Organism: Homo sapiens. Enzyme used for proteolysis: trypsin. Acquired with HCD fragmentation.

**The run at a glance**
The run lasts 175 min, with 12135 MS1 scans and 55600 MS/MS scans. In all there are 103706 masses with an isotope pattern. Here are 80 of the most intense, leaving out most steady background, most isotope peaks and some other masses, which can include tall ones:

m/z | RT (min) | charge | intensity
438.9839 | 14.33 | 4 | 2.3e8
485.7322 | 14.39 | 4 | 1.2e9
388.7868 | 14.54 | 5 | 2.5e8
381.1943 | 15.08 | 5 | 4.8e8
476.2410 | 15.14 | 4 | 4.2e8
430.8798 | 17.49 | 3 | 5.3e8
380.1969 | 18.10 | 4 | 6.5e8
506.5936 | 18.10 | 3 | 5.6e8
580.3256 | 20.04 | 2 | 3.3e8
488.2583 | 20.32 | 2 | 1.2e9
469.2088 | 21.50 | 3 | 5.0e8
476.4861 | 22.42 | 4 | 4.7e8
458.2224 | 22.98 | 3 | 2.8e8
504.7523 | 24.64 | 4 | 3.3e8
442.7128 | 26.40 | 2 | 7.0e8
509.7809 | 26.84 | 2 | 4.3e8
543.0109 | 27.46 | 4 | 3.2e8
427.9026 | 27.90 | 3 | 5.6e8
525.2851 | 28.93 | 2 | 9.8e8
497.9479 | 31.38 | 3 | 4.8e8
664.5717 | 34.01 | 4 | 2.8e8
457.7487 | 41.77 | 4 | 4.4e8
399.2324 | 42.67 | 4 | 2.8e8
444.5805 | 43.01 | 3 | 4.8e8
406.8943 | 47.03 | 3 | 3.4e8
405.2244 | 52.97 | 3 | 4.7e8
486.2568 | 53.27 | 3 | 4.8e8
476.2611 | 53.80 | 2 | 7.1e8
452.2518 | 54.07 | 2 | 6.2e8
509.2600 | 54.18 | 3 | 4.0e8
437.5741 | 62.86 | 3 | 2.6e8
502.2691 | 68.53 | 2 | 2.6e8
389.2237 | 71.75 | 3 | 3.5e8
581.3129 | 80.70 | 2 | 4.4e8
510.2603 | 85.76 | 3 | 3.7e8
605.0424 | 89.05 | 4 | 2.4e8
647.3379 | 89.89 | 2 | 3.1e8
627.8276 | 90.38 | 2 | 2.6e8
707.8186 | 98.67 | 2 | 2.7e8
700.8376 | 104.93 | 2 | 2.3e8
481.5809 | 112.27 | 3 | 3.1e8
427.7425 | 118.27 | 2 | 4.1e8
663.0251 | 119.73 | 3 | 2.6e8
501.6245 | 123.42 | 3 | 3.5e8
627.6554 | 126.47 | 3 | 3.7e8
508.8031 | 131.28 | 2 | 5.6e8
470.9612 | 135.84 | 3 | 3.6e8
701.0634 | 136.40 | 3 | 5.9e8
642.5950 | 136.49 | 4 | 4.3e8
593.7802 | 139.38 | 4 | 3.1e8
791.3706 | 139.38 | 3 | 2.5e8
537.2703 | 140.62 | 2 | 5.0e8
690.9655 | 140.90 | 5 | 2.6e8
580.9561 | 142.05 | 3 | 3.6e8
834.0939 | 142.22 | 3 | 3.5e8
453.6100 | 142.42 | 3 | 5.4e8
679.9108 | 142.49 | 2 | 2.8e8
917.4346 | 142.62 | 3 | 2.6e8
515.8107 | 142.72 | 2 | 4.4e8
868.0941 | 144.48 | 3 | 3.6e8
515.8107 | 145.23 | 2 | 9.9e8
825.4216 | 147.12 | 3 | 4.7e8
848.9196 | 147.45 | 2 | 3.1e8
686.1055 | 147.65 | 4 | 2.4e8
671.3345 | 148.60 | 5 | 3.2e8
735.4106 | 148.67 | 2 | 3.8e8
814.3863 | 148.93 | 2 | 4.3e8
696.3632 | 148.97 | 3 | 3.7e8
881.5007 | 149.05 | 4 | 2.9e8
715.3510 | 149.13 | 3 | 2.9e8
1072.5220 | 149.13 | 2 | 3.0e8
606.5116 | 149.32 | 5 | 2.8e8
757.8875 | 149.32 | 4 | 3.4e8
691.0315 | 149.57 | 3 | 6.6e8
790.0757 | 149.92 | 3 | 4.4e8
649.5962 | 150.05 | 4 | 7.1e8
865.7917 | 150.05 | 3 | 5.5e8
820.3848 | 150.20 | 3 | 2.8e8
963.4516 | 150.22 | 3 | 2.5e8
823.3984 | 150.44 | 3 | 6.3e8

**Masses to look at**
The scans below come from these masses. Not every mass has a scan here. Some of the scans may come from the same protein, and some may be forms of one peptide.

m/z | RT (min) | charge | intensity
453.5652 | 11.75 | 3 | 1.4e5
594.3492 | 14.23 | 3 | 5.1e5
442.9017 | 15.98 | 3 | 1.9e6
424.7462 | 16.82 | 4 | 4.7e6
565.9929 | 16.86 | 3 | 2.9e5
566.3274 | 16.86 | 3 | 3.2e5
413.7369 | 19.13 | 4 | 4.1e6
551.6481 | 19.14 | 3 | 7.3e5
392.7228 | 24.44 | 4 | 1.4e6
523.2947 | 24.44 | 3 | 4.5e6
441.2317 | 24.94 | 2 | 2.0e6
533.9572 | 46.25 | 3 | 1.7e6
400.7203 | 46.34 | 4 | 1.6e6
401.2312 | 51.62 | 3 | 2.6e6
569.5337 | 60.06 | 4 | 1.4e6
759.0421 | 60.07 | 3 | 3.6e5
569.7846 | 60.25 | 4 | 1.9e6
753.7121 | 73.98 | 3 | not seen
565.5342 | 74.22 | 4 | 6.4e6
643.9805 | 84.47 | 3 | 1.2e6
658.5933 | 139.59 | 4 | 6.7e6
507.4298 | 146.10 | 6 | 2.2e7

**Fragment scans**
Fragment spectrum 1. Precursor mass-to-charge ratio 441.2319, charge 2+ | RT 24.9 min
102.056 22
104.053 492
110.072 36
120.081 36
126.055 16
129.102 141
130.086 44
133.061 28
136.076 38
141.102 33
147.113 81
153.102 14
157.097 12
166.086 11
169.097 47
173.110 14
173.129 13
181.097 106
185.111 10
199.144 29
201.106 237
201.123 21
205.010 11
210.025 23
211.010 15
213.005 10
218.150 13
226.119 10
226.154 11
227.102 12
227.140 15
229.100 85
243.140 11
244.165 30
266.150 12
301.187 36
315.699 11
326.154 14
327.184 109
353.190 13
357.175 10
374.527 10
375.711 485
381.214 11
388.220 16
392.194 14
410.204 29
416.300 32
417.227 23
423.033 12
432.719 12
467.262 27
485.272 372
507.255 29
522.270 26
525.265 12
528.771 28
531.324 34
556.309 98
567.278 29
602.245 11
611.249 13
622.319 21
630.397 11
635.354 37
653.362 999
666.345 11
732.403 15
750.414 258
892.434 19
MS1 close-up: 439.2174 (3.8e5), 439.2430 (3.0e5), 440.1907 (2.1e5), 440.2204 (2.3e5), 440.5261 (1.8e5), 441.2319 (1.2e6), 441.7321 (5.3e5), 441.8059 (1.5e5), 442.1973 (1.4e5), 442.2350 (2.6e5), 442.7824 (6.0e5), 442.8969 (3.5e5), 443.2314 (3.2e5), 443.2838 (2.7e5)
Identified fragments: [(147.113, "y1"), (244.165, "y2"), (301.187, "y3"), (388.220, "y4"), (485.272, "y5"), (243.140, "y5^2"), (556.309, "y6"), (653.362, "y7"), (327.184, "y7^2"), (750.414, "y8"), (375.711, "y8^2"), (229.100, "b2"), (326.154, "b3"), (129.102, "y1-18"), (130.086, "y1-17"), (226.154, "y2-18"), (227.140, "y2-17"), (467.262, "y5-18"), (635.354, "y7-18"), (732.403, "y8-18"), (201.106, "a2"), (432.719, "parent-17^2"), (141.102, "internal-PA-28"), (169.097, "internal-PA"), (266.150, "internal-PPA"), (410.204, "internal-PAPSG"), (507.255, "internal-PPAPSG"), (104.053, "imm. M")]
Candidates, best first: {"MPPAPSGPK": "99%"}
Source protein: Protein piccolo (PCLO, Q9Y6V0)

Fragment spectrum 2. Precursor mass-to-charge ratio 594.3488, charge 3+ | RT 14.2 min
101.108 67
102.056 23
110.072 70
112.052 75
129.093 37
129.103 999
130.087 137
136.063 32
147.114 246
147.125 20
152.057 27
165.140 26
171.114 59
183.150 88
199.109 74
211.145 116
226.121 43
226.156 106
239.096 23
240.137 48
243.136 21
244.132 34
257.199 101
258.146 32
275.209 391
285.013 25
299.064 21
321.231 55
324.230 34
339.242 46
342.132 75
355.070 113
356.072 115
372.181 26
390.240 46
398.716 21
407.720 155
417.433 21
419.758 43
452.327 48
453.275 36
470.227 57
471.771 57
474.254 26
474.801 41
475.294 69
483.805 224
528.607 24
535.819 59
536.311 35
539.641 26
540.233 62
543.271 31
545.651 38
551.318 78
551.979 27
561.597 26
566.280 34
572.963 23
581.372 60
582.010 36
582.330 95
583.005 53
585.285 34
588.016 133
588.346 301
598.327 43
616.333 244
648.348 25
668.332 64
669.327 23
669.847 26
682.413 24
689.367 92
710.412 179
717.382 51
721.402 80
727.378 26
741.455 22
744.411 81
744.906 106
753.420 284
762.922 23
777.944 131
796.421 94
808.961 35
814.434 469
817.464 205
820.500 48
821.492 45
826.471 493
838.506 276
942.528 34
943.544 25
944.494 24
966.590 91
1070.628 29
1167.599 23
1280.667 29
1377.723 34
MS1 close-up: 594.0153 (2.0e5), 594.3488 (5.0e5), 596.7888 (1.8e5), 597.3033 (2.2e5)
Identified fragments: [(147.114, "y1"), (275.209, "y2"), (390.240, "y3"), (616.333, "y5"), (717.382, "y6"), (814.434, "y7"), (407.720, "y7^2"), (942.528, "y8"), (471.771, "y8^2"), (1070.628, "y9"), (535.819, "y9^2"), (721.402, "y12^2"), (777.944, "y13^2"), (826.471, "y14^2"), (551.318, "y14^3"), (226.156, "b2"), (339.242, "b3"), (452.327, "b4"), (581.372, "b5"), (710.412, "b6"), (838.506, "b7"), (419.758, "b7^2"), (483.805, "b8^2"), (753.420, "b13^2"), (817.464, "b14^2"), (129.103, "y1-18"), (130.087, "y1-17"), (257.199, "y2-18"), (598.327, "y5-18"), (796.421, "y7-18"), (398.716, "y7-18^2"), (321.231, "b3-18"), (820.500, "b7-18"), (474.801, "b8-18^2"), (475.294, "b8-17^2"), (744.411, "b13-18^2"), (744.906, "b13-17^2"), (808.961, "b14-17^2"), (101.108, "a1"), (682.413, "a6"), (588.016, "parent-18^3"), (588.346, "parent-17^3"), (171.114, "internal-PT-28"), (183.150, "internal-PL-28"), (199.109, "internal-PT"), (211.145, "internal-PL"), (240.137, "internal-EK-18"), (243.136, "internal-LE"), (244.132, "internal-DK"), (258.146, "internal-EK"), (324.230, "internal-PLL"), (342.132, "internal-PED"), (372.181, "internal-LEE"), (453.275, "internal-PLLE"), (470.227, "internal-PEDK"), (540.233, "internal-PTPED"), (668.332, "internal-PTPEDK"), (102.056, "imm. E")]
Candidates, best first: {"KPLLEEKKPTPEDKK picked at isotope +1": "99%"}
Source protein: Protein piccolo (PCLO, Q9Y6V0)

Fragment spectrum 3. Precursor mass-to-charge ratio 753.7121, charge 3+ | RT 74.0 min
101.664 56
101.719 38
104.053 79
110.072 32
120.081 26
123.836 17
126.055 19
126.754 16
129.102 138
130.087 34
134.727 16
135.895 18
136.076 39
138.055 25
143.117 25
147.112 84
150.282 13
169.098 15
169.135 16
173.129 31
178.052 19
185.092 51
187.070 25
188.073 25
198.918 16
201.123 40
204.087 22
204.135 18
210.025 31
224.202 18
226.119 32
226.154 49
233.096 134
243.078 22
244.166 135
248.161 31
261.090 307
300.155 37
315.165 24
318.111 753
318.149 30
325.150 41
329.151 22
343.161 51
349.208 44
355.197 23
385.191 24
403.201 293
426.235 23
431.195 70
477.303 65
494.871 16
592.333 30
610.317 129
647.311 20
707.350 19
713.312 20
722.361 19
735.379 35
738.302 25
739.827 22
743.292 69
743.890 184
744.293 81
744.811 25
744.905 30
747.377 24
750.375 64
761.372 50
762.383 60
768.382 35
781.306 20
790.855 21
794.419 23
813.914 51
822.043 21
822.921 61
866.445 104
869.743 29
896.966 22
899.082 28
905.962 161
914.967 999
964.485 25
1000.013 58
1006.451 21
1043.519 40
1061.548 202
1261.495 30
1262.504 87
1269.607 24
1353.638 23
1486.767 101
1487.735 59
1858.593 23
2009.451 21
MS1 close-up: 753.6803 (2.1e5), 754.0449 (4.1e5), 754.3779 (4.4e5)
Identified fragments: [(147.112, "y1"), (248.161, "y2"), (349.208, "y3"), (477.303, "y4"), (592.333, "y5"), (707.350, "y6"), (964.485, "y8"), (1061.548, "y9"), (1486.767, "y13"), (743.890, "y13^2"), (794.419, "y14^2"), (822.921, "y15^2"), (866.445, "y16^2"), (914.967, "y17^2"), (1000.013, "y19^2"), (261.090, "b2"), (318.111, "b3"), (431.195, "b4"), (129.102, "y1-18"), (130.087, "y1-17"), (735.379, "y13-17^2"), (813.914, "y15-18^2"), (905.962, "y17-18^2"), (243.078, "b2-18"), (768.382, "b15-17^2"), (233.096, "a2"), (403.201, "a4"), (173.129, "internal-SL-28"), (185.092, "internal-PS"), (187.070, "internal-EG"), (201.123, "internal-SL"), (226.119, "internal-PQ"), (226.154, "internal-PK"), (300.155, "internal-EGL"), (343.161, "internal-PSGT"), (355.197, "internal-PKE"), (426.235, "internal-PQSL"), (104.053, "imm. M")]
Candidates, best first: {"MEGLPSGTPQSLPKEDDKTTK": "99%"}
Source protein: Protein piccolo (PCLO, Q9Y6V0)

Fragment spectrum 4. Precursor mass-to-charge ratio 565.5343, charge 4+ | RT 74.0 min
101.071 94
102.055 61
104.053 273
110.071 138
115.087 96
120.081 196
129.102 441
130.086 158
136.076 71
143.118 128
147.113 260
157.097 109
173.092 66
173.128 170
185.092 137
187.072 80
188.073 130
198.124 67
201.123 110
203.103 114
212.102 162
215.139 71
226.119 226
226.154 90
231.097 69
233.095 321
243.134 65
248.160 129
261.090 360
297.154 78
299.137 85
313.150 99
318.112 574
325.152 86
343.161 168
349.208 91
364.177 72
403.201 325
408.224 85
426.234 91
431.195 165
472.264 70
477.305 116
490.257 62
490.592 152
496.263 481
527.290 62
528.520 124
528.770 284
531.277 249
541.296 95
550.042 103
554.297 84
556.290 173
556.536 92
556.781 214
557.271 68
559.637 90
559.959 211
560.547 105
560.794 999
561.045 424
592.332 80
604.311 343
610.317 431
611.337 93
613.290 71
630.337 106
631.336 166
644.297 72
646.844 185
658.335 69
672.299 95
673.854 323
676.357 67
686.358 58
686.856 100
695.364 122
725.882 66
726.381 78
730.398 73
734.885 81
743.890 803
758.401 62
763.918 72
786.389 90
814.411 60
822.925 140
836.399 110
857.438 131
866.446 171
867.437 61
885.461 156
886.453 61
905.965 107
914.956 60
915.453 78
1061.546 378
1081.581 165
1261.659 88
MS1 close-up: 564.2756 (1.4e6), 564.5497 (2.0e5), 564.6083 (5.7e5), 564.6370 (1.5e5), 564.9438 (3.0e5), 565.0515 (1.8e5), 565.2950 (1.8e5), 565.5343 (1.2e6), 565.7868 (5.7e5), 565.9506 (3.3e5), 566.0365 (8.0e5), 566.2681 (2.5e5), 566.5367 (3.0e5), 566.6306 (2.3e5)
The same neutral mass as scan 3, in a different charge state and at about the same time. Shared peaks include scan 3's y2, y3, y4, y5, y9, y13^2, y15^2 and y16^2.
Identified fragments: [(147.113, "y1"), (248.160, "y2"), (349.208, "y3"), (477.305, "y4"), (592.332, "y5"), (836.399, "y7"), (1061.546, "y9"), (531.277, "y9^2"), (1261.659, "y11"), (631.336, "y11^2"), (695.364, "y12^2"), (743.890, "y13^2"), (496.263, "y13^3"), (822.925, "y15^2"), (866.446, "y16^2"), (610.317, "y17^3"), (261.090, "b2"), (318.112, "b3"), (431.195, "b4"), (672.299, "b7"), (129.102, "y1-18"), (130.086, "y1-17"), (686.358, "y12-18^2"), (686.856, "y12-17^2"), (734.885, "y13-18^2"), (814.411, "y15-17^2"), (857.438, "y16-18^2"), (905.965, "y17-18^2"), (233.095, "a2"), (403.201, "a4"), (313.150, "internal-PQS"), (343.161, "internal-PSGT"), (426.234, "internal-PQSL"), (101.071, "imm. Q"), (102.055, "imm. E"), (104.053, "imm. M")]
Candidates, best first: {"MEGLPSGTPQSLPKEDDKTTK": "99%"}
Source protein: Protein piccolo (PCLO, Q9Y6V0)

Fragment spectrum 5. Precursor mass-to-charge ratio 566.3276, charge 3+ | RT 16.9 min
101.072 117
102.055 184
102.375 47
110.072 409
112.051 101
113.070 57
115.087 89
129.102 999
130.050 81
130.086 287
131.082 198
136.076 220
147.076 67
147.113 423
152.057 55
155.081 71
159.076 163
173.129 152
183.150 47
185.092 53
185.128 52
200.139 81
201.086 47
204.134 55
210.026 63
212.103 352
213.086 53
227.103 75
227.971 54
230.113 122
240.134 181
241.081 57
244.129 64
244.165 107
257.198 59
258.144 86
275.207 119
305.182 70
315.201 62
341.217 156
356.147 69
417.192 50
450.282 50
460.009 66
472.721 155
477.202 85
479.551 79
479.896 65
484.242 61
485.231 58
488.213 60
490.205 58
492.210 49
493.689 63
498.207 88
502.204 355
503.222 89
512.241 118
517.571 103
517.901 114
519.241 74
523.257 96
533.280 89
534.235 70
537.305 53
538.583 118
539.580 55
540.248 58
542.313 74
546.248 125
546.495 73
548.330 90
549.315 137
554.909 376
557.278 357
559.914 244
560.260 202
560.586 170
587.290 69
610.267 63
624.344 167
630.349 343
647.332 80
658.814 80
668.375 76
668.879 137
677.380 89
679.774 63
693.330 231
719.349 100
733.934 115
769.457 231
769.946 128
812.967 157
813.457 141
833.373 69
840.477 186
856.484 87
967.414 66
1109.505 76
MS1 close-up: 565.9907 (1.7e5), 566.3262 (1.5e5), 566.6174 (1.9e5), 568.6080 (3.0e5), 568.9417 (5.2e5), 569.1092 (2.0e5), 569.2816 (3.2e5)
Identified fragments: [(147.113, "y1"), (275.207, "y2"), (630.349, "y5"), (840.477, "y7"), (677.380, "y11^2"), (733.934, "y12^2"), (769.457, "y13^2"), (812.967, "y14^2"), (542.313, "y14^3"), (159.076, "b2"), (230.113, "b3"), (856.484, "b8"), (129.102, "y1-18"), (130.086, "y1-17"), (257.198, "y2-18"), (258.144, "y4-18^2"), (668.375, "y11-18^2"), (668.879, "y11-17^2"), (212.103, "b3-18"), (131.082, "a2"), (356.147, "internal-PEE"), (484.242, "internal-PEEK"), (101.072, "imm. Q"), (102.055, "imm. E")]
Candidates, best first: {"ASALQEKKPLPEEKK picked at isotope +1": "99%"}
Source protein: Protein piccolo (PCLO, Q9Y6V0)

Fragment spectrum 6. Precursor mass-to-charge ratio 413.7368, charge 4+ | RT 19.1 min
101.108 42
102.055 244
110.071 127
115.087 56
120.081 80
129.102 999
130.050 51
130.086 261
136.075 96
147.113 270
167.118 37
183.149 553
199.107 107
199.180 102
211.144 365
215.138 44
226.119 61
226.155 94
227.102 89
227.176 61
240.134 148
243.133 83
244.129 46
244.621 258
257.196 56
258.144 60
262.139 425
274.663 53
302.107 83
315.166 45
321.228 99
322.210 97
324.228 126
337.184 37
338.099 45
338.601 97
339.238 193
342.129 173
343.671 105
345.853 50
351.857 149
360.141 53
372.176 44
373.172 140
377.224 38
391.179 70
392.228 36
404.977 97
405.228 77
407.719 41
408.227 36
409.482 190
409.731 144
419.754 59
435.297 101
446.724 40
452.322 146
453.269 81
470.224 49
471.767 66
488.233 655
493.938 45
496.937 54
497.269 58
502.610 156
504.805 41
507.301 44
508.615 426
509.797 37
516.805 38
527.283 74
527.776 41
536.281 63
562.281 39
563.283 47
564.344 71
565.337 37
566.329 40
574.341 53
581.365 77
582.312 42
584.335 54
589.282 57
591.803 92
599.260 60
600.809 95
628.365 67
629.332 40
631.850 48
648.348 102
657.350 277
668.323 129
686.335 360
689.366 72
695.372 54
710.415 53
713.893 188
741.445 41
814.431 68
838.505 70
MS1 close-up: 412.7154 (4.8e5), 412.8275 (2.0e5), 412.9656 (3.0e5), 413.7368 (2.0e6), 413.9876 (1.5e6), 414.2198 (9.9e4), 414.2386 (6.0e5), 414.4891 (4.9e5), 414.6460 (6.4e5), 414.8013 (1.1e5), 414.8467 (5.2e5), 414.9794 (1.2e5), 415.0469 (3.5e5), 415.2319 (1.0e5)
Identified fragments: [(147.113, "y1"), (262.139, "y2"), (391.179, "y3"), (488.233, "y4"), (244.621, "y4^2"), (589.282, "y5"), (686.335, "y6"), (343.671, "y6^2"), (814.431, "y7"), (407.719, "y7^2"), (471.767, "y8^2"), (600.809, "y10^2"), (657.350, "y11^2"), (713.893, "y12^2"), (508.615, "y13^3"), (226.155, "b2"), (339.238, "b3"), (452.322, "b4"), (581.365, "b5"), (838.505, "b7"), (419.754, "b7^2"), (502.610, "b13^3"), (129.102, "y1-18"), (130.086, "y1-17"), (244.129, "y2-18"), (373.172, "y3-18"), (470.224, "y4-18"), (668.323, "y6-18"), (527.283, "y9-18^2"), (527.776, "y9-17^2"), (591.803, "y10-18^2"), (648.348, "y11-18^2"), (321.228, "b3-18"), (322.210, "b3-17"), (435.297, "b4-17"), (564.344, "b5-17"), (574.341, "b10-17^2"), (101.108, "a1"), (409.482, "parent-17^4"), (183.149, "internal-PL-28"), (199.107, "internal-PT"), (199.180, "internal-LL-28"), (211.144, "internal-PL"), (215.138, "internal-LE-28"), (227.102, "internal-PE"), (227.176, "internal-LL"), (240.134, "internal-EK-18"), (243.133, "internal-LE"), (257.196, "internal-KK"), (258.144, "internal-EK"), (324.228, "internal-PLL"), (342.129, "internal-PED"), (372.176, "internal-LEE"), (453.269, "internal-PLLE"), (582.312, "internal-PLLEE"), (102.055, "imm. E"), (409.731, "parent-17^4 iso1")]
Candidates, best first: {"KPLLEEKKPTPEDK": "99%"}
Source protein: Protein piccolo (PCLO, Q9Y6V0)

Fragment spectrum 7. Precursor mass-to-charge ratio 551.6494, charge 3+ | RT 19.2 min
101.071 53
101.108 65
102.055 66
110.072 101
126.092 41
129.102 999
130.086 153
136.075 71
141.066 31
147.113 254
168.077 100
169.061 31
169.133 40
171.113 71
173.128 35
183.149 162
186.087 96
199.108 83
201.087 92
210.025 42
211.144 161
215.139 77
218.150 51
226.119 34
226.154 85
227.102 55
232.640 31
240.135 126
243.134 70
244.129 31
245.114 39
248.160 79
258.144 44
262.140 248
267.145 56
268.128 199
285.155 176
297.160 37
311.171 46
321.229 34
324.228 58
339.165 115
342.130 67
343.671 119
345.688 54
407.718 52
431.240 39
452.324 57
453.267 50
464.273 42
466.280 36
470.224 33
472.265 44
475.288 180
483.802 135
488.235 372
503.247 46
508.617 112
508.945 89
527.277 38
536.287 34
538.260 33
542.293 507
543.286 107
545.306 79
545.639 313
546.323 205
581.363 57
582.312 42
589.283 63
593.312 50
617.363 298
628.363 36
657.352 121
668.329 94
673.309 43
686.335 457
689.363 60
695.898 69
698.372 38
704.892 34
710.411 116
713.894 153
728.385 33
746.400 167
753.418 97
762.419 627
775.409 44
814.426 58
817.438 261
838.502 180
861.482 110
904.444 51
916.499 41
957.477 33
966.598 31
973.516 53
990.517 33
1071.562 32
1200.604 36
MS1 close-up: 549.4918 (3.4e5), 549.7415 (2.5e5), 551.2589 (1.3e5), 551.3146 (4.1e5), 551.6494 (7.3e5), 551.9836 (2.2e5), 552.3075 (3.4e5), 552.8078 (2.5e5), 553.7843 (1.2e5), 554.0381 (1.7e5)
Identified fragments: [(147.113, "y1"), (262.140, "y2"), (488.235, "y4"), (589.283, "y5"), (686.335, "y6"), (343.671, "y6^2"), (814.426, "y7"), (407.718, "y7^2"), (1071.562, "y9"), (536.287, "y9^2"), (1200.604, "y10"), (657.352, "y11^2"), (713.894, "y12^2"), (762.419, "y13^2"), (508.617, "y13^3"), (226.154, "b2"), (452.324, "b4"), (581.363, "b5"), (710.411, "b6"), (838.502, "b7"), (966.598, "b8"), (483.802, "b8^2"), (695.898, "b12^2"), (753.418, "b13^2"), (129.102, "y1-18"), (130.086, "y1-17"), (244.129, "y2-18"), (245.114, "y2-17"), (470.224, "y4-18"), (668.329, "y6-18"), (527.277, "y9-18^2"), (704.892, "y12-18^2"), (321.229, "b3-18"), (218.150, "b4-17^2"), (475.288, "b8-17^2"), (101.108, "a1"), (545.306, "parent-18^3"), (545.639, "parent-17^3"), (171.113, "internal-PT-28"), (183.149, "internal-PL-28"), (199.108, "internal-PT"), (211.144, "internal-PL"), (215.139, "internal-LE-28"), (227.102, "internal-PE"), (240.135, "internal-EK-18"), (243.134, "internal-LE"), (258.144, "internal-EK"), (324.228, "internal-PLL"), (342.130, "internal-PED"), (582.312, "internal-PLLEE"), (102.055, "imm. E")]
Candidates, best first: {"KPLLEEKKPTPEDK picked at isotope +1": "99%"}
Source protein: Protein piccolo (PCLO, Q9Y6V0)

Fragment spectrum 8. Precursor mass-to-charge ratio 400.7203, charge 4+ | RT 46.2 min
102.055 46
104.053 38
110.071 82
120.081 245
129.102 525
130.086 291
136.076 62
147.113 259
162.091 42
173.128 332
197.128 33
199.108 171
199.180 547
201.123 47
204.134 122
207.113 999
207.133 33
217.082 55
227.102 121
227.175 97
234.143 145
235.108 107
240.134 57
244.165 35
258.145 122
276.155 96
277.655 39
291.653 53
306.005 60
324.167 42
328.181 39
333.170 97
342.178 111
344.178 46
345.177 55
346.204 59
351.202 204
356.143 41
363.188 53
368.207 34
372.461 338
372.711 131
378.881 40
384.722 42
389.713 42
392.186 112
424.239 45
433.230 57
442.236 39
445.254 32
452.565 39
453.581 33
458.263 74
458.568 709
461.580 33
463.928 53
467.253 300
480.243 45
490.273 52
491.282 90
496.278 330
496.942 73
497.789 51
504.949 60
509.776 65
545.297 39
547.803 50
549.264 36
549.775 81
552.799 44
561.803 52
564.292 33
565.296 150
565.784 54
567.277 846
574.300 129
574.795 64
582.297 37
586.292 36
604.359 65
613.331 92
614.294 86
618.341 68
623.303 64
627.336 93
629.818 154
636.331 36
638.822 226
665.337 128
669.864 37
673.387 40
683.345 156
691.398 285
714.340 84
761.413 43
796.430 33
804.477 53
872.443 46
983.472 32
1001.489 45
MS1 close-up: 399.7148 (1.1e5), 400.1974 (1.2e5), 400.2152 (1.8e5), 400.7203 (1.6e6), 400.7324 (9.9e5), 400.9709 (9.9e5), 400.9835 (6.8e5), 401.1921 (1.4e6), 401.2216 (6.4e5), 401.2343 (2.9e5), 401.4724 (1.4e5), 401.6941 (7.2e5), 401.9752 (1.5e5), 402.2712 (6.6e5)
Identified fragments: [(147.113, "y1"), (276.155, "y2"), (761.413, "y6"), (445.254, "y7^2"), (509.776, "y8^2"), (574.300, "y9^2"), (638.822, "y10^2"), (458.568, "y11^3"), (344.178, "y11^4"), (227.175, "b2"), (442.236, "b11^3"), (129.102, "y1-18"), (130.086, "y1-17"), (258.145, "y2-18"), (565.296, "y9-18^2"), (565.784, "y9-17^2"), (629.818, "y10-18^2"), (199.180, "a2"), (356.143, "internal-PEE"), (102.055, "imm. E")]
Candidates, best first: {"LIPEEEKIRSEEK": "99%"}
Source protein: Protein piccolo (PCLO, Q9Y6V0)
Likely interfering peptide: LPGRSPSTISLKESK (4+, m/z 400.73): y2 234.143, y3 363.188, y4 491.282, y6 691.398, b8 796.430, y7 804.477

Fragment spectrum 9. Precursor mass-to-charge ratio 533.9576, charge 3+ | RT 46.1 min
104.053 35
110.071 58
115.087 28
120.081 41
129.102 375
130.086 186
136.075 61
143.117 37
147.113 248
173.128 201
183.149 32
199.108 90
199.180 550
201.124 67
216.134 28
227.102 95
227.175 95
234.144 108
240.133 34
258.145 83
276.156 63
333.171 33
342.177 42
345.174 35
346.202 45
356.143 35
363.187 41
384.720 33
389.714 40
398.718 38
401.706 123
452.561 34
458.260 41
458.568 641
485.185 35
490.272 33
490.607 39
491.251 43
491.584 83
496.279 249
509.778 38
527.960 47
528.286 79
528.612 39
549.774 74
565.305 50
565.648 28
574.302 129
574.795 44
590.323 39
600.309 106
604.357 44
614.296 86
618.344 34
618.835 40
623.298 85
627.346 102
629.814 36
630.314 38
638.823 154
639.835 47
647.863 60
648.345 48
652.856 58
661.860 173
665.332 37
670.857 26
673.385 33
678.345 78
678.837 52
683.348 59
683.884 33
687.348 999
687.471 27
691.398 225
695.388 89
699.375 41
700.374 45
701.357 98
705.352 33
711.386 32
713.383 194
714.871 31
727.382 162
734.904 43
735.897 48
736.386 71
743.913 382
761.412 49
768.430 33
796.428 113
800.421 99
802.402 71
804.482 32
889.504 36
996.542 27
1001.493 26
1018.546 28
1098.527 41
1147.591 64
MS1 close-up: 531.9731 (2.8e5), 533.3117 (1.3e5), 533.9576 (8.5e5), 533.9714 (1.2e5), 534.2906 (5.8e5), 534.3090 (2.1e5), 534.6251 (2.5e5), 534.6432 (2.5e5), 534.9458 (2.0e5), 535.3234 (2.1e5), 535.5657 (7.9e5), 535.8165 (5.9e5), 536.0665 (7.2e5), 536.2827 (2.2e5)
The same neutral mass as scan 8, in a different charge state and at about the same time. Recurring here: that scan's b2, y1, y2, y6, y8^2, y9^2, y10^2 and y11^3.
Identified fragments: [(147.113, "y1"), (276.156, "y2"), (761.412, "y6"), (889.504, "y7"), (1018.546, "y8"), (509.778, "y8^2"), (1147.591, "y9"), (574.302, "y9^2"), (638.823, "y10^2"), (687.348, "y11^2"), (458.568, "y11^3"), (227.175, "b2"), (727.382, "b12^2"), (129.102, "y1-18"), (130.086, "y1-17"), (258.145, "y2-18"), (630.314, "y5-18"), (629.814, "y10-18^2"), (678.345, "y11-18^2"), (678.837, "y11-17^2"), (199.180, "a2"), (527.960, "parent-18^3"), (528.286, "parent-17^3"), (356.143, "internal-PEE"), (485.185, "internal-PEEE")]
Candidates, best first: {"LIPEEEKIRSEEK": "99%"}
Source protein: Protein piccolo (PCLO, Q9Y6V0)

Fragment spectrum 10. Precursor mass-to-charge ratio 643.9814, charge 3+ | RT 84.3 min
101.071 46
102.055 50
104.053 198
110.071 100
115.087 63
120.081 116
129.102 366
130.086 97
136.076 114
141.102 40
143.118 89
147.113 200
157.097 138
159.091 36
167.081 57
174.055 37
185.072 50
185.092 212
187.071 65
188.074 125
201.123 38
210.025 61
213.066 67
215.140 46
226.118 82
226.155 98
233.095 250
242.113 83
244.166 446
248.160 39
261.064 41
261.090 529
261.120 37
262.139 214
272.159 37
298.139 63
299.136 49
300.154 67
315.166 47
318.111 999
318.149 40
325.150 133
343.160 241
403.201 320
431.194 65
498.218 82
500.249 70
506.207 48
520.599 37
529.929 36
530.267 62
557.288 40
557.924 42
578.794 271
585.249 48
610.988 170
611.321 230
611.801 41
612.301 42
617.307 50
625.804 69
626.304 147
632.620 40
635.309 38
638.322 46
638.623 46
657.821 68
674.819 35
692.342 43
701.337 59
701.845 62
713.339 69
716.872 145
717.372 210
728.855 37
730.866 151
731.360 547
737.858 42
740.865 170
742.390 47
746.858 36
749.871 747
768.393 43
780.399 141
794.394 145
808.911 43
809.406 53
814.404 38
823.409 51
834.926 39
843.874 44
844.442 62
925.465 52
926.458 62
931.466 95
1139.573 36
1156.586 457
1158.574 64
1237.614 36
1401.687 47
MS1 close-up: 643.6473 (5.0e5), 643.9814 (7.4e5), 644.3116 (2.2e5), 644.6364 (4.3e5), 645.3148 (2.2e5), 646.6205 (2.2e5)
Identified fragments: [(147.113, "y1"), (262.139, "y2"), (506.207, "y4"), (731.360, "y6"), (844.442, "y7"), (931.466, "y8"), (530.267, "y9^2"), (1156.586, "y10"), (578.794, "y10^2"), (657.821, "y12^2"), (1401.687, "y13"), (701.337, "y13^2"), (749.871, "y14^2"), (834.926, "y16^2"), (261.090, "b2"), (318.111, "b3"), (431.194, "b4"), (129.102, "y1-18"), (130.086, "y1-17"), (713.339, "y6-18"), (1139.573, "y10-17"), (692.342, "y13-18^2"), (740.865, "y14-18^2"), (233.095, "a2"), (403.201, "a4"), (157.097, "internal-PS-28"), (167.081, "internal-PS-18"), (185.092, "internal-PS"), (187.071, "internal-EG"), (201.123, "internal-SL"), (226.118, "internal-PQ"), (226.155, "internal-PK"), (242.113, "internal-PSG"), (300.154, "internal-EGL"), (343.160, "internal-PSGT"), (585.249, "internal-PKEDD"), (101.071, "imm. Q"), (102.055, "imm. E"), (104.053, "imm. M"), (701.845, "y13^2 iso1")]
Candidates, best first: {"MEGLPSGTPQSLPKEDDK picked at isotope +1": "99%"}
Source protein: Protein piccolo (PCLO, Q9Y6V0)

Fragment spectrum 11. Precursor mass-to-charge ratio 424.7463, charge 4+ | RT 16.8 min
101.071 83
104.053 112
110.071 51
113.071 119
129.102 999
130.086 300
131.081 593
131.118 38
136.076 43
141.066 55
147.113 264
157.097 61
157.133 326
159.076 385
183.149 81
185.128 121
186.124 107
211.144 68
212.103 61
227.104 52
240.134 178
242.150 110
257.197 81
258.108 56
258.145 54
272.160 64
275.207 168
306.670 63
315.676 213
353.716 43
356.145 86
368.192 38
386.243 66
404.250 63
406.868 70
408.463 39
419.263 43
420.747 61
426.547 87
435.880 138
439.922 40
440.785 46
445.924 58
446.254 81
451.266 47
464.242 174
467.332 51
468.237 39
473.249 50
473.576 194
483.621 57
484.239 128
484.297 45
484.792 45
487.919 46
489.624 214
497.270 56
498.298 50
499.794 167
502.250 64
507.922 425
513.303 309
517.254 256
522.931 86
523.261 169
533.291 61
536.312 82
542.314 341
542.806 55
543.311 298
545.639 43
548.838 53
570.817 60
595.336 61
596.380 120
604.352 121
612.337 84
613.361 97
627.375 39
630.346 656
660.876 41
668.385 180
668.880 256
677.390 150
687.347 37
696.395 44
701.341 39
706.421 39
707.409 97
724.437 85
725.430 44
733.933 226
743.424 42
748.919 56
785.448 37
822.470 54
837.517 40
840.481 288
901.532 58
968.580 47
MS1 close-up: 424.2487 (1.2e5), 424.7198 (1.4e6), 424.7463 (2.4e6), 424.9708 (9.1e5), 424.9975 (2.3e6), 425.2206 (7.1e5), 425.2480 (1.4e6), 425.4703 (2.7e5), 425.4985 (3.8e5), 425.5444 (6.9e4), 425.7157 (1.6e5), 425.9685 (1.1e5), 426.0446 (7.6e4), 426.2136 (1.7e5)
Identified fragments: [(147.113, "y1"), (275.207, "y2"), (404.250, "y3"), (533.291, "y4"), (630.346, "y5"), (315.676, "y5^2"), (743.424, "y6"), (840.481, "y7"), (420.747, "y7^2"), (968.580, "y8"), (484.792, "y8^2"), (548.838, "y9^2"), (613.361, "y10^2"), (677.390, "y11^2"), (733.933, "y12^2"), (489.624, "y12^3"), (513.303, "y13^3"), (542.314, "y14^3"), (159.076, "b2"), (129.102, "y1-18"), (130.086, "y1-17"), (257.197, "y2-18"), (386.243, "y3-18"), (258.145, "y4-18^2"), (612.337, "y5-18"), (306.670, "y5-18^2"), (822.470, "y7-18"), (604.352, "y10-18^2"), (668.385, "y11-18^2"), (668.880, "y11-17^2"), (141.066, "b2-18"), (212.103, "b3-18"), (131.081, "a2"), (157.133, "internal-AL-28"), (183.149, "internal-PL-28"), (185.128, "internal-AL"), (211.144, "internal-PL"), (227.104, "internal-PE"), (242.150, "internal-LQ"), (258.108, "internal-QE"), (272.160, "internal-SAL"), (356.145, "internal-PEE"), (467.332, "internal-KKPL"), (484.239, "internal-PEEK"), (101.071, "imm. Q")]
Candidates, best first: {"ASALQEKKPLPEEKK": "99%"}
Source protein: Protein piccolo (PCLO, Q9Y6V0)

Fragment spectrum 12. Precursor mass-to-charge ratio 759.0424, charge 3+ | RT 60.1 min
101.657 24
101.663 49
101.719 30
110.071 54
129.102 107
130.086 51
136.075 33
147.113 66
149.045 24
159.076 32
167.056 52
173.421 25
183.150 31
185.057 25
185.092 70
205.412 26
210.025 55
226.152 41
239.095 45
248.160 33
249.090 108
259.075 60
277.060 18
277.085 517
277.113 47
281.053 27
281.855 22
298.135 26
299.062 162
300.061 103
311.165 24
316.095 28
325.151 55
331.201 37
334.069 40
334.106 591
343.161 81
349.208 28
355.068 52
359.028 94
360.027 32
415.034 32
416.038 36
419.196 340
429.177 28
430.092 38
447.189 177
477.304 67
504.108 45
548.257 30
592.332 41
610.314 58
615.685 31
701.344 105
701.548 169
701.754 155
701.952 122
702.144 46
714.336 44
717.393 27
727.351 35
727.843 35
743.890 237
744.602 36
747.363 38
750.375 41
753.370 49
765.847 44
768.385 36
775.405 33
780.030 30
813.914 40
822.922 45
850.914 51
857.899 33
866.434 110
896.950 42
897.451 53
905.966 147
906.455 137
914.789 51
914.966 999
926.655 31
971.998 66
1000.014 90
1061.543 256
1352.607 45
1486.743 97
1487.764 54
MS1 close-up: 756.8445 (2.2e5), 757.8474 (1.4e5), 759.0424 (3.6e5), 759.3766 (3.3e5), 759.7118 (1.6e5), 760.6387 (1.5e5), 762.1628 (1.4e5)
Against scan 3, the neutral mass is about 15.99 Da heavier. The peaks in common include scan 3's y4, y5, y9, y13^2, y15^2, y16^2, y17^2 and y19^2. Moved by the same mass: scan 3's b2 to 277.085, b3 to 334.106, b4 to 447.189.
Identified fragments: [(147.113, "y1"), (248.160, "y2"), (349.208, "y3"), (477.304, "y4"), (592.332, "y5"), (1061.543, "y9"), (743.890, "y13^2"), (822.922, "y15^2"), (866.434, "y16^2"), (914.966, "y17^2"), (1000.014, "y19^2"), (277.085, "b2"), (334.106, "b3"), (447.189, "b4"), (129.102, "y1-18"), (130.086, "y1-17"), (331.201, "y3-18"), (813.914, "y15-18^2"), (905.966, "y17-18^2"), (906.455, "y17-17^2"), (259.075, "b2-18"), (316.095, "b3-18"), (429.177, "b4-18"), (249.090, "a2"), (419.196, "a4"), (753.370, "parent-17^3"), (159.076, "internal-GT"), (185.092, "internal-PS"), (226.152, "internal-PK"), (343.161, "internal-PSGT")]
Candidates, best first: {"M[Oxidation]EGLPSGTPQSLPKEDDKTTK": "99%"}
Source protein: Protein piccolo (PCLO, Q9Y6V0)

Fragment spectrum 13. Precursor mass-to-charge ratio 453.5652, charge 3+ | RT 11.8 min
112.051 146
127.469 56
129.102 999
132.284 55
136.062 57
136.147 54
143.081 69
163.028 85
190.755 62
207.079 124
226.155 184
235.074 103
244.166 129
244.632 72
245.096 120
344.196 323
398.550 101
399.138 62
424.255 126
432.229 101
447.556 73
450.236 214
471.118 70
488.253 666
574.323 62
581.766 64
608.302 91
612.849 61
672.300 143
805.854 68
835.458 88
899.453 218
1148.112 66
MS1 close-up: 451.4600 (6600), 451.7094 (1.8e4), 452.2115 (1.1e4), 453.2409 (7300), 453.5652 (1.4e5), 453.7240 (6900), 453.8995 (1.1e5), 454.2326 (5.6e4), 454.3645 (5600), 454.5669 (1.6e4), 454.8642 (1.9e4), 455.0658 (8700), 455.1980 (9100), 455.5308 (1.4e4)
Identified fragments: [(244.166, "y2"), (488.253, "y4"), (244.632, "y4^2"), (344.196, "y6^2"), (450.236, "y8^2"), (235.074, "b2"), (672.300, "b6"), (129.102, "y1-18"), (226.155, "y2-18"), (424.255, "y4-64"), (608.302, "b6-64"), (207.079, "a2"), (432.229, "parent-64^3"), (447.556, "parent-18^3"), (245.096, "internal-PM[Oxidation]")]
Candidates, best first: {"M[Oxidation]SPKPDAKPM[Oxidation]PK": "90%"}
Source protein: Protein piccolo (PCLO, Q9Y6V0)

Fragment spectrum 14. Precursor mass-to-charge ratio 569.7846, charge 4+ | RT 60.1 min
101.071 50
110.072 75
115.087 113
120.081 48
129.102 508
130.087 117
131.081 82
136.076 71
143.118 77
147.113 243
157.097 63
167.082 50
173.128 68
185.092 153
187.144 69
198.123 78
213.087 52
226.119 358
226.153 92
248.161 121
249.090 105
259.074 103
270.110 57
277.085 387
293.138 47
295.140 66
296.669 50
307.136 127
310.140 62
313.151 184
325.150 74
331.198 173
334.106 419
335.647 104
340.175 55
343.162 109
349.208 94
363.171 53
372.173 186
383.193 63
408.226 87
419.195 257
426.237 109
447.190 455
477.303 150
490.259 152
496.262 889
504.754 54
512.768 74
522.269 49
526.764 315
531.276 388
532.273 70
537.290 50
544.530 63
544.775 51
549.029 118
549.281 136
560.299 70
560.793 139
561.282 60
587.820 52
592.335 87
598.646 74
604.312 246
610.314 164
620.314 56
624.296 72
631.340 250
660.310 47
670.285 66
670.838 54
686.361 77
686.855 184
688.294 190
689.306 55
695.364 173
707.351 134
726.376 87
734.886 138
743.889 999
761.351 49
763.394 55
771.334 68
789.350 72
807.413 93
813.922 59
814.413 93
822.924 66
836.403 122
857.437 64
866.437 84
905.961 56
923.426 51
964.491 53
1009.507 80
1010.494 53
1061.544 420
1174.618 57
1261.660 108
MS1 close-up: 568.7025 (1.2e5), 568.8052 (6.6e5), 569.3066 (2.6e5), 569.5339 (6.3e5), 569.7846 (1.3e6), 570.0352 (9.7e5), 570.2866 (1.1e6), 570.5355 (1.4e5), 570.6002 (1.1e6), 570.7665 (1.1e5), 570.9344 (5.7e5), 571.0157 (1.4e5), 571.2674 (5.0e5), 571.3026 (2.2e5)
Identified fragments: [(147.113, "y1"), (248.161, "y2"), (349.208, "y3"), (477.303, "y4"), (592.335, "y5"), (296.669, "y5^2"), (707.351, "y6"), (836.403, "y7"), (964.491, "y8"), (1061.544, "y9"), (531.276, "y9^2"), (1174.618, "y10"), (587.820, "y10^2"), (1261.660, "y11"), (631.340, "y11^2"), (695.364, "y12^2"), (743.889, "y13^2"), (496.262, "y13^3"), (822.924, "y15^2"), (866.437, "y16^2"), (610.314, "y17^3"), (277.085, "b2"), (334.106, "b3"), (447.190, "b4"), (688.294, "b7"), (789.350, "b8"), (129.102, "y1-18"), (130.087, "y1-17"), (331.198, "y3-18"), (522.269, "y9-18^2"), (686.361, "y12-18^2"), (686.855, "y12-17^2"), (734.886, "y13-18^2"), (813.922, "y15-18^2"), (814.413, "y15-17^2"), (857.437, "y16-18^2"), (905.961, "y17-18^2"), (213.087, "b2-64"), (259.074, "b2-18"), (270.110, "b3-64"), (383.193, "b4-64"), (624.296, "b7-64"), (670.285, "b7-18"), (771.334, "b8-18"), (249.090, "a2"), (419.195, "a4"), (761.351, "a8"), (157.097, "internal-PS-28"), (167.082, "internal-PS-18"), (185.092, "internal-PS"), (198.123, "internal-PQ-28"), (226.119, "internal-PQ"), (226.153, "internal-PK"), (295.140, "internal-PQS-18"), (313.151, "internal-PQS"), (343.162, "internal-PSGT"), (426.237, "internal-PQSL"), (101.071, "imm. Q")]
Candidates, best first: {"M[Oxidation]EGLPSGTPQSLPKEDDKTTK picked at isotope +1": "99%"}
Source protein: Protein piccolo (PCLO, Q9Y6V0)

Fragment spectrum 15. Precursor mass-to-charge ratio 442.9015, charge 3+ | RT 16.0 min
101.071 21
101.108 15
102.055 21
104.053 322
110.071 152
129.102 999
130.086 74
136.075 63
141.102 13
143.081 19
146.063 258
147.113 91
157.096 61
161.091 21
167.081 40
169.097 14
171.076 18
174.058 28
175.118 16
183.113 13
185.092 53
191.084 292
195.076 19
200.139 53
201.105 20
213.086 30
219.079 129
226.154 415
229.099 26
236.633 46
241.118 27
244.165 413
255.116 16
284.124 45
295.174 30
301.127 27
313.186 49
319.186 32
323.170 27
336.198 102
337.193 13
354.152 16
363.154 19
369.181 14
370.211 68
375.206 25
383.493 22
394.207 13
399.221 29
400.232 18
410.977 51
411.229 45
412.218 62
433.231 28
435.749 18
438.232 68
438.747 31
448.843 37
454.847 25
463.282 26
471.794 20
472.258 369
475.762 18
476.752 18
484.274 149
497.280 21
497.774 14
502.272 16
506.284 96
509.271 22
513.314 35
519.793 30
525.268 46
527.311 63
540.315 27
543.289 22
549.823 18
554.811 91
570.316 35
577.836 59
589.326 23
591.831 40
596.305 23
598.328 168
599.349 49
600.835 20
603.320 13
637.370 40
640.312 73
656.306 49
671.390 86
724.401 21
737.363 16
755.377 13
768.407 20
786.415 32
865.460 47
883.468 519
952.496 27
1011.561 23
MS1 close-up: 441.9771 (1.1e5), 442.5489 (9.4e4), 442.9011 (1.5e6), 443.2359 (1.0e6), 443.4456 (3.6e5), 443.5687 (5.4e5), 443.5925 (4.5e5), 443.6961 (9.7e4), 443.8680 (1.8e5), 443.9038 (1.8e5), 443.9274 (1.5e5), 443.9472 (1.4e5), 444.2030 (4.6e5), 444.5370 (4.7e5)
Identified fragments: [(147.113, "y1"), (244.165, "y2"), (375.206, "y3"), (472.258, "y4"), (236.633, "y4^2"), (671.390, "y6"), (336.198, "y6^2"), (786.415, "y7"), (883.468, "y8"), (1011.561, "y9"), (506.284, "y9^2"), (554.811, "y10^2"), (370.211, "y10^3"), (598.328, "y11^2"), (399.221, "y11^3"), (219.079, "b2"), (656.306, "b6"), (952.496, "b9"), (476.752, "b9^2"), (129.102, "y1-18"), (130.086, "y1-17"), (226.154, "y2-18"), (768.407, "y7-18"), (865.460, "y8-18"), (433.231, "y8-18^2"), (497.280, "y9-18^2"), (497.774, "y9-17^2"), (589.326, "y11-18^2"), (191.084, "a2"), (157.096, "internal-SP-28"), (167.081, "internal-SP-18"), (185.092, "internal-SP"), (200.139, "internal-AK"), (201.105, "internal-PM-28"), (213.086, "internal-PD"), (229.099, "internal-PM"), (284.124, "internal-PDA"), (295.174, "internal-SPK-18"), (313.186, "internal-SPK"), (412.218, "internal-KPDA"), (438.232, "internal-PKPD"), (509.271, "internal-PKPDA"), (637.370, "internal-PKPDAK"), (640.312, "internal-PDAKPM"), (101.108, "imm. K"), (104.053, "imm. M")]
Candidates, best first: {"MSPKPDAKPMPK": "99%"}
Source protein: Protein piccolo (PCLO, Q9Y6V0)

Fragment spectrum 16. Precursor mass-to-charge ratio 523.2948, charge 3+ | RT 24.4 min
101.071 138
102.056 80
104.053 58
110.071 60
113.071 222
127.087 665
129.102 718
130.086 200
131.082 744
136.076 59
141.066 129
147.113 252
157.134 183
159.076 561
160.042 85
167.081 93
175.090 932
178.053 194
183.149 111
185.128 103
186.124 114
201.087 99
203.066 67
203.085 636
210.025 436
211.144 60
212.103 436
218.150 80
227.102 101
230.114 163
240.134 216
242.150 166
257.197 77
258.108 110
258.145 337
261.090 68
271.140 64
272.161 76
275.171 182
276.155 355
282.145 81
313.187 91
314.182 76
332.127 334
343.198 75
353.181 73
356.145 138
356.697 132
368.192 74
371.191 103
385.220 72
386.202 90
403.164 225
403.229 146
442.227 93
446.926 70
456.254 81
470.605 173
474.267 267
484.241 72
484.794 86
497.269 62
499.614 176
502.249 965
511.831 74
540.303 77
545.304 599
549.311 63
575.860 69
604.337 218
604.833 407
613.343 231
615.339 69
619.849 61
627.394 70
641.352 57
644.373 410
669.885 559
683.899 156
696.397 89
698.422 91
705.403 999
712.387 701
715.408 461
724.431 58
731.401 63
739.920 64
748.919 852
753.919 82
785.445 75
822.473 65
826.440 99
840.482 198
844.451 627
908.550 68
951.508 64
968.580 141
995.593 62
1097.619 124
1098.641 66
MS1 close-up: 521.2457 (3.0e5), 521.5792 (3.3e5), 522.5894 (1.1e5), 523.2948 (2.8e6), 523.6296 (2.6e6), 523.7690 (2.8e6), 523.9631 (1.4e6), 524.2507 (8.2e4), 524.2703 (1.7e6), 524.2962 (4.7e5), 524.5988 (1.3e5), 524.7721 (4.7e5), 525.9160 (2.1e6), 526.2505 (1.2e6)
Relative to scan 11, the neutral mass is about 128.09 Da lighter. The peaks in common include scan 11's b2 and y1. Shifted by that mass, divided by the ion's charge: scan 11's y3 to 276.155 (y2 here), y5 to 502.249 (y4 here), y6 to 615.339 (y5 here), y7 to 712.387 (y6 here), y7^2 to 356.697 (y6^2 here).
Identified fragments: [(147.113, "y1"), (276.155, "y2"), (502.249, "y4"), (615.339, "y5"), (712.387, "y6"), (356.697, "y6^2"), (840.482, "y7"), (968.580, "y8"), (484.794, "y8^2"), (1097.619, "y9"), (549.311, "y9^2"), (613.343, "y10^2"), (669.885, "y11^2"), (446.926, "y11^3"), (705.403, "y12^2"), (470.605, "y12^3"), (748.919, "y13^2"), (499.614, "y13^3"), (159.076, "b2"), (230.114, "b3"), (343.198, "b4"), (129.102, "y1-18"), (130.086, "y1-17"), (258.145, "y2-18"), (484.241, "y4-18"), (822.473, "y7-18"), (540.303, "y9-18^2"), (604.337, "y10-18^2"), (604.833, "y10-17^2"), (696.397, "y12-18^2"), (739.920, "y13-18^2"), (141.066, "b2-18"), (212.103, "b3-18"), (131.082, "a2"), (157.134, "internal-AL-28"), (183.149, "internal-PL-28"), (185.128, "internal-AL"), (211.144, "internal-PL"), (227.102, "internal-PE"), (242.150, "internal-LQ"), (257.197, "internal-KK"), (258.108, "internal-QE"), (272.161, "internal-SAL"), (313.187, "internal-ALQ"), (353.181, "internal-LQE-18"), (356.145, "internal-PEE"), (368.192, "internal-QEK-18"), (371.191, "internal-LQE"), (386.202, "internal-QEK"), (442.227, "internal-ALQE"), (101.071, "imm. Q"), (102.056, "imm. E")]
Candidates, best first: {"ASALQEKKPLPEEK": "99%"}
Source protein: Protein piccolo (PCLO, Q9Y6V0)
Likely interfering peptide: M[Oxidation]ASPVAAQAGK (2+, m/z 523.77): y3 275.171, b4 403.164, y4 403.229, y5 474.267, y6 545.304, y7 644.373

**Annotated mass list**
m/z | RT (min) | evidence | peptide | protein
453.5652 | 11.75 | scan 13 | M[Oxidation]SPKPDAKPM[Oxidation]PK | PCLO
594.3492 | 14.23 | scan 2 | KPLLEEKKPTPEDKK picked at isotope +1 | PCLO
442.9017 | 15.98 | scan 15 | MSPKPDAKPMPK | PCLO
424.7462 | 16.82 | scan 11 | ASALQEKKPLPEEKK | PCLO
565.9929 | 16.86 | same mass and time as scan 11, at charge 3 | ASALQEKKPLPEEKK | PCLO
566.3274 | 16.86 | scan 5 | ASALQEKKPLPEEKK picked at isotope +1 | PCLO
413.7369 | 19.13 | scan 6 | KPLLEEKKPTPEDK | PCLO
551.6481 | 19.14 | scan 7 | KPLLEEKKPTPEDK picked at isotope +1 | PCLO
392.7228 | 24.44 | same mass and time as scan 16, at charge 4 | ASALQEKKPLPEEK | PCLO
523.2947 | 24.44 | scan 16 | ASALQEKKPLPEEK | PCLO
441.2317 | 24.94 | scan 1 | MPPAPSGPK | PCLO
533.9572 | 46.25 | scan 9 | LIPEEEKIRSEEK | PCLO
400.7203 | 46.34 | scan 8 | LIPEEEKIRSEEK | PCLO
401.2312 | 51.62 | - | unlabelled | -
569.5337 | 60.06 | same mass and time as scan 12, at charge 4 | M[Oxidation]EGLPSGTPQSLPKEDDKTTK | PCLO
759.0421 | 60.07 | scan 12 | M[Oxidation]EGLPSGTPQSLPKEDDKTTK | PCLO
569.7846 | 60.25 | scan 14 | M[Oxidation]EGLPSGTPQSLPKEDDKTTK picked at isotope +1 | PCLO
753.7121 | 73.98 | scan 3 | MEGLPSGTPQSLPKEDDKTTK | PCLO
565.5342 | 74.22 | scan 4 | MEGLPSGTPQSLPKEDDKTTK | PCLO
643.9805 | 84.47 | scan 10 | MEGLPSGTPQSLPKEDDK picked at isotope +1 | PCLO
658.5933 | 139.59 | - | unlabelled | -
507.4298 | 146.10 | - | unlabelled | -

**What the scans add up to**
- Scans 1, 2, 3, 4, 5, 6, 7, 8, 9, 10, 11, 12, 13, 14, 15 and 16: 9 peptides of Protein piccolo (PCLO, Q9Y6V0). These scans cover residues 862-873, 1125-1133, 1205-1247 and 1295-1315 of its 5142 residues.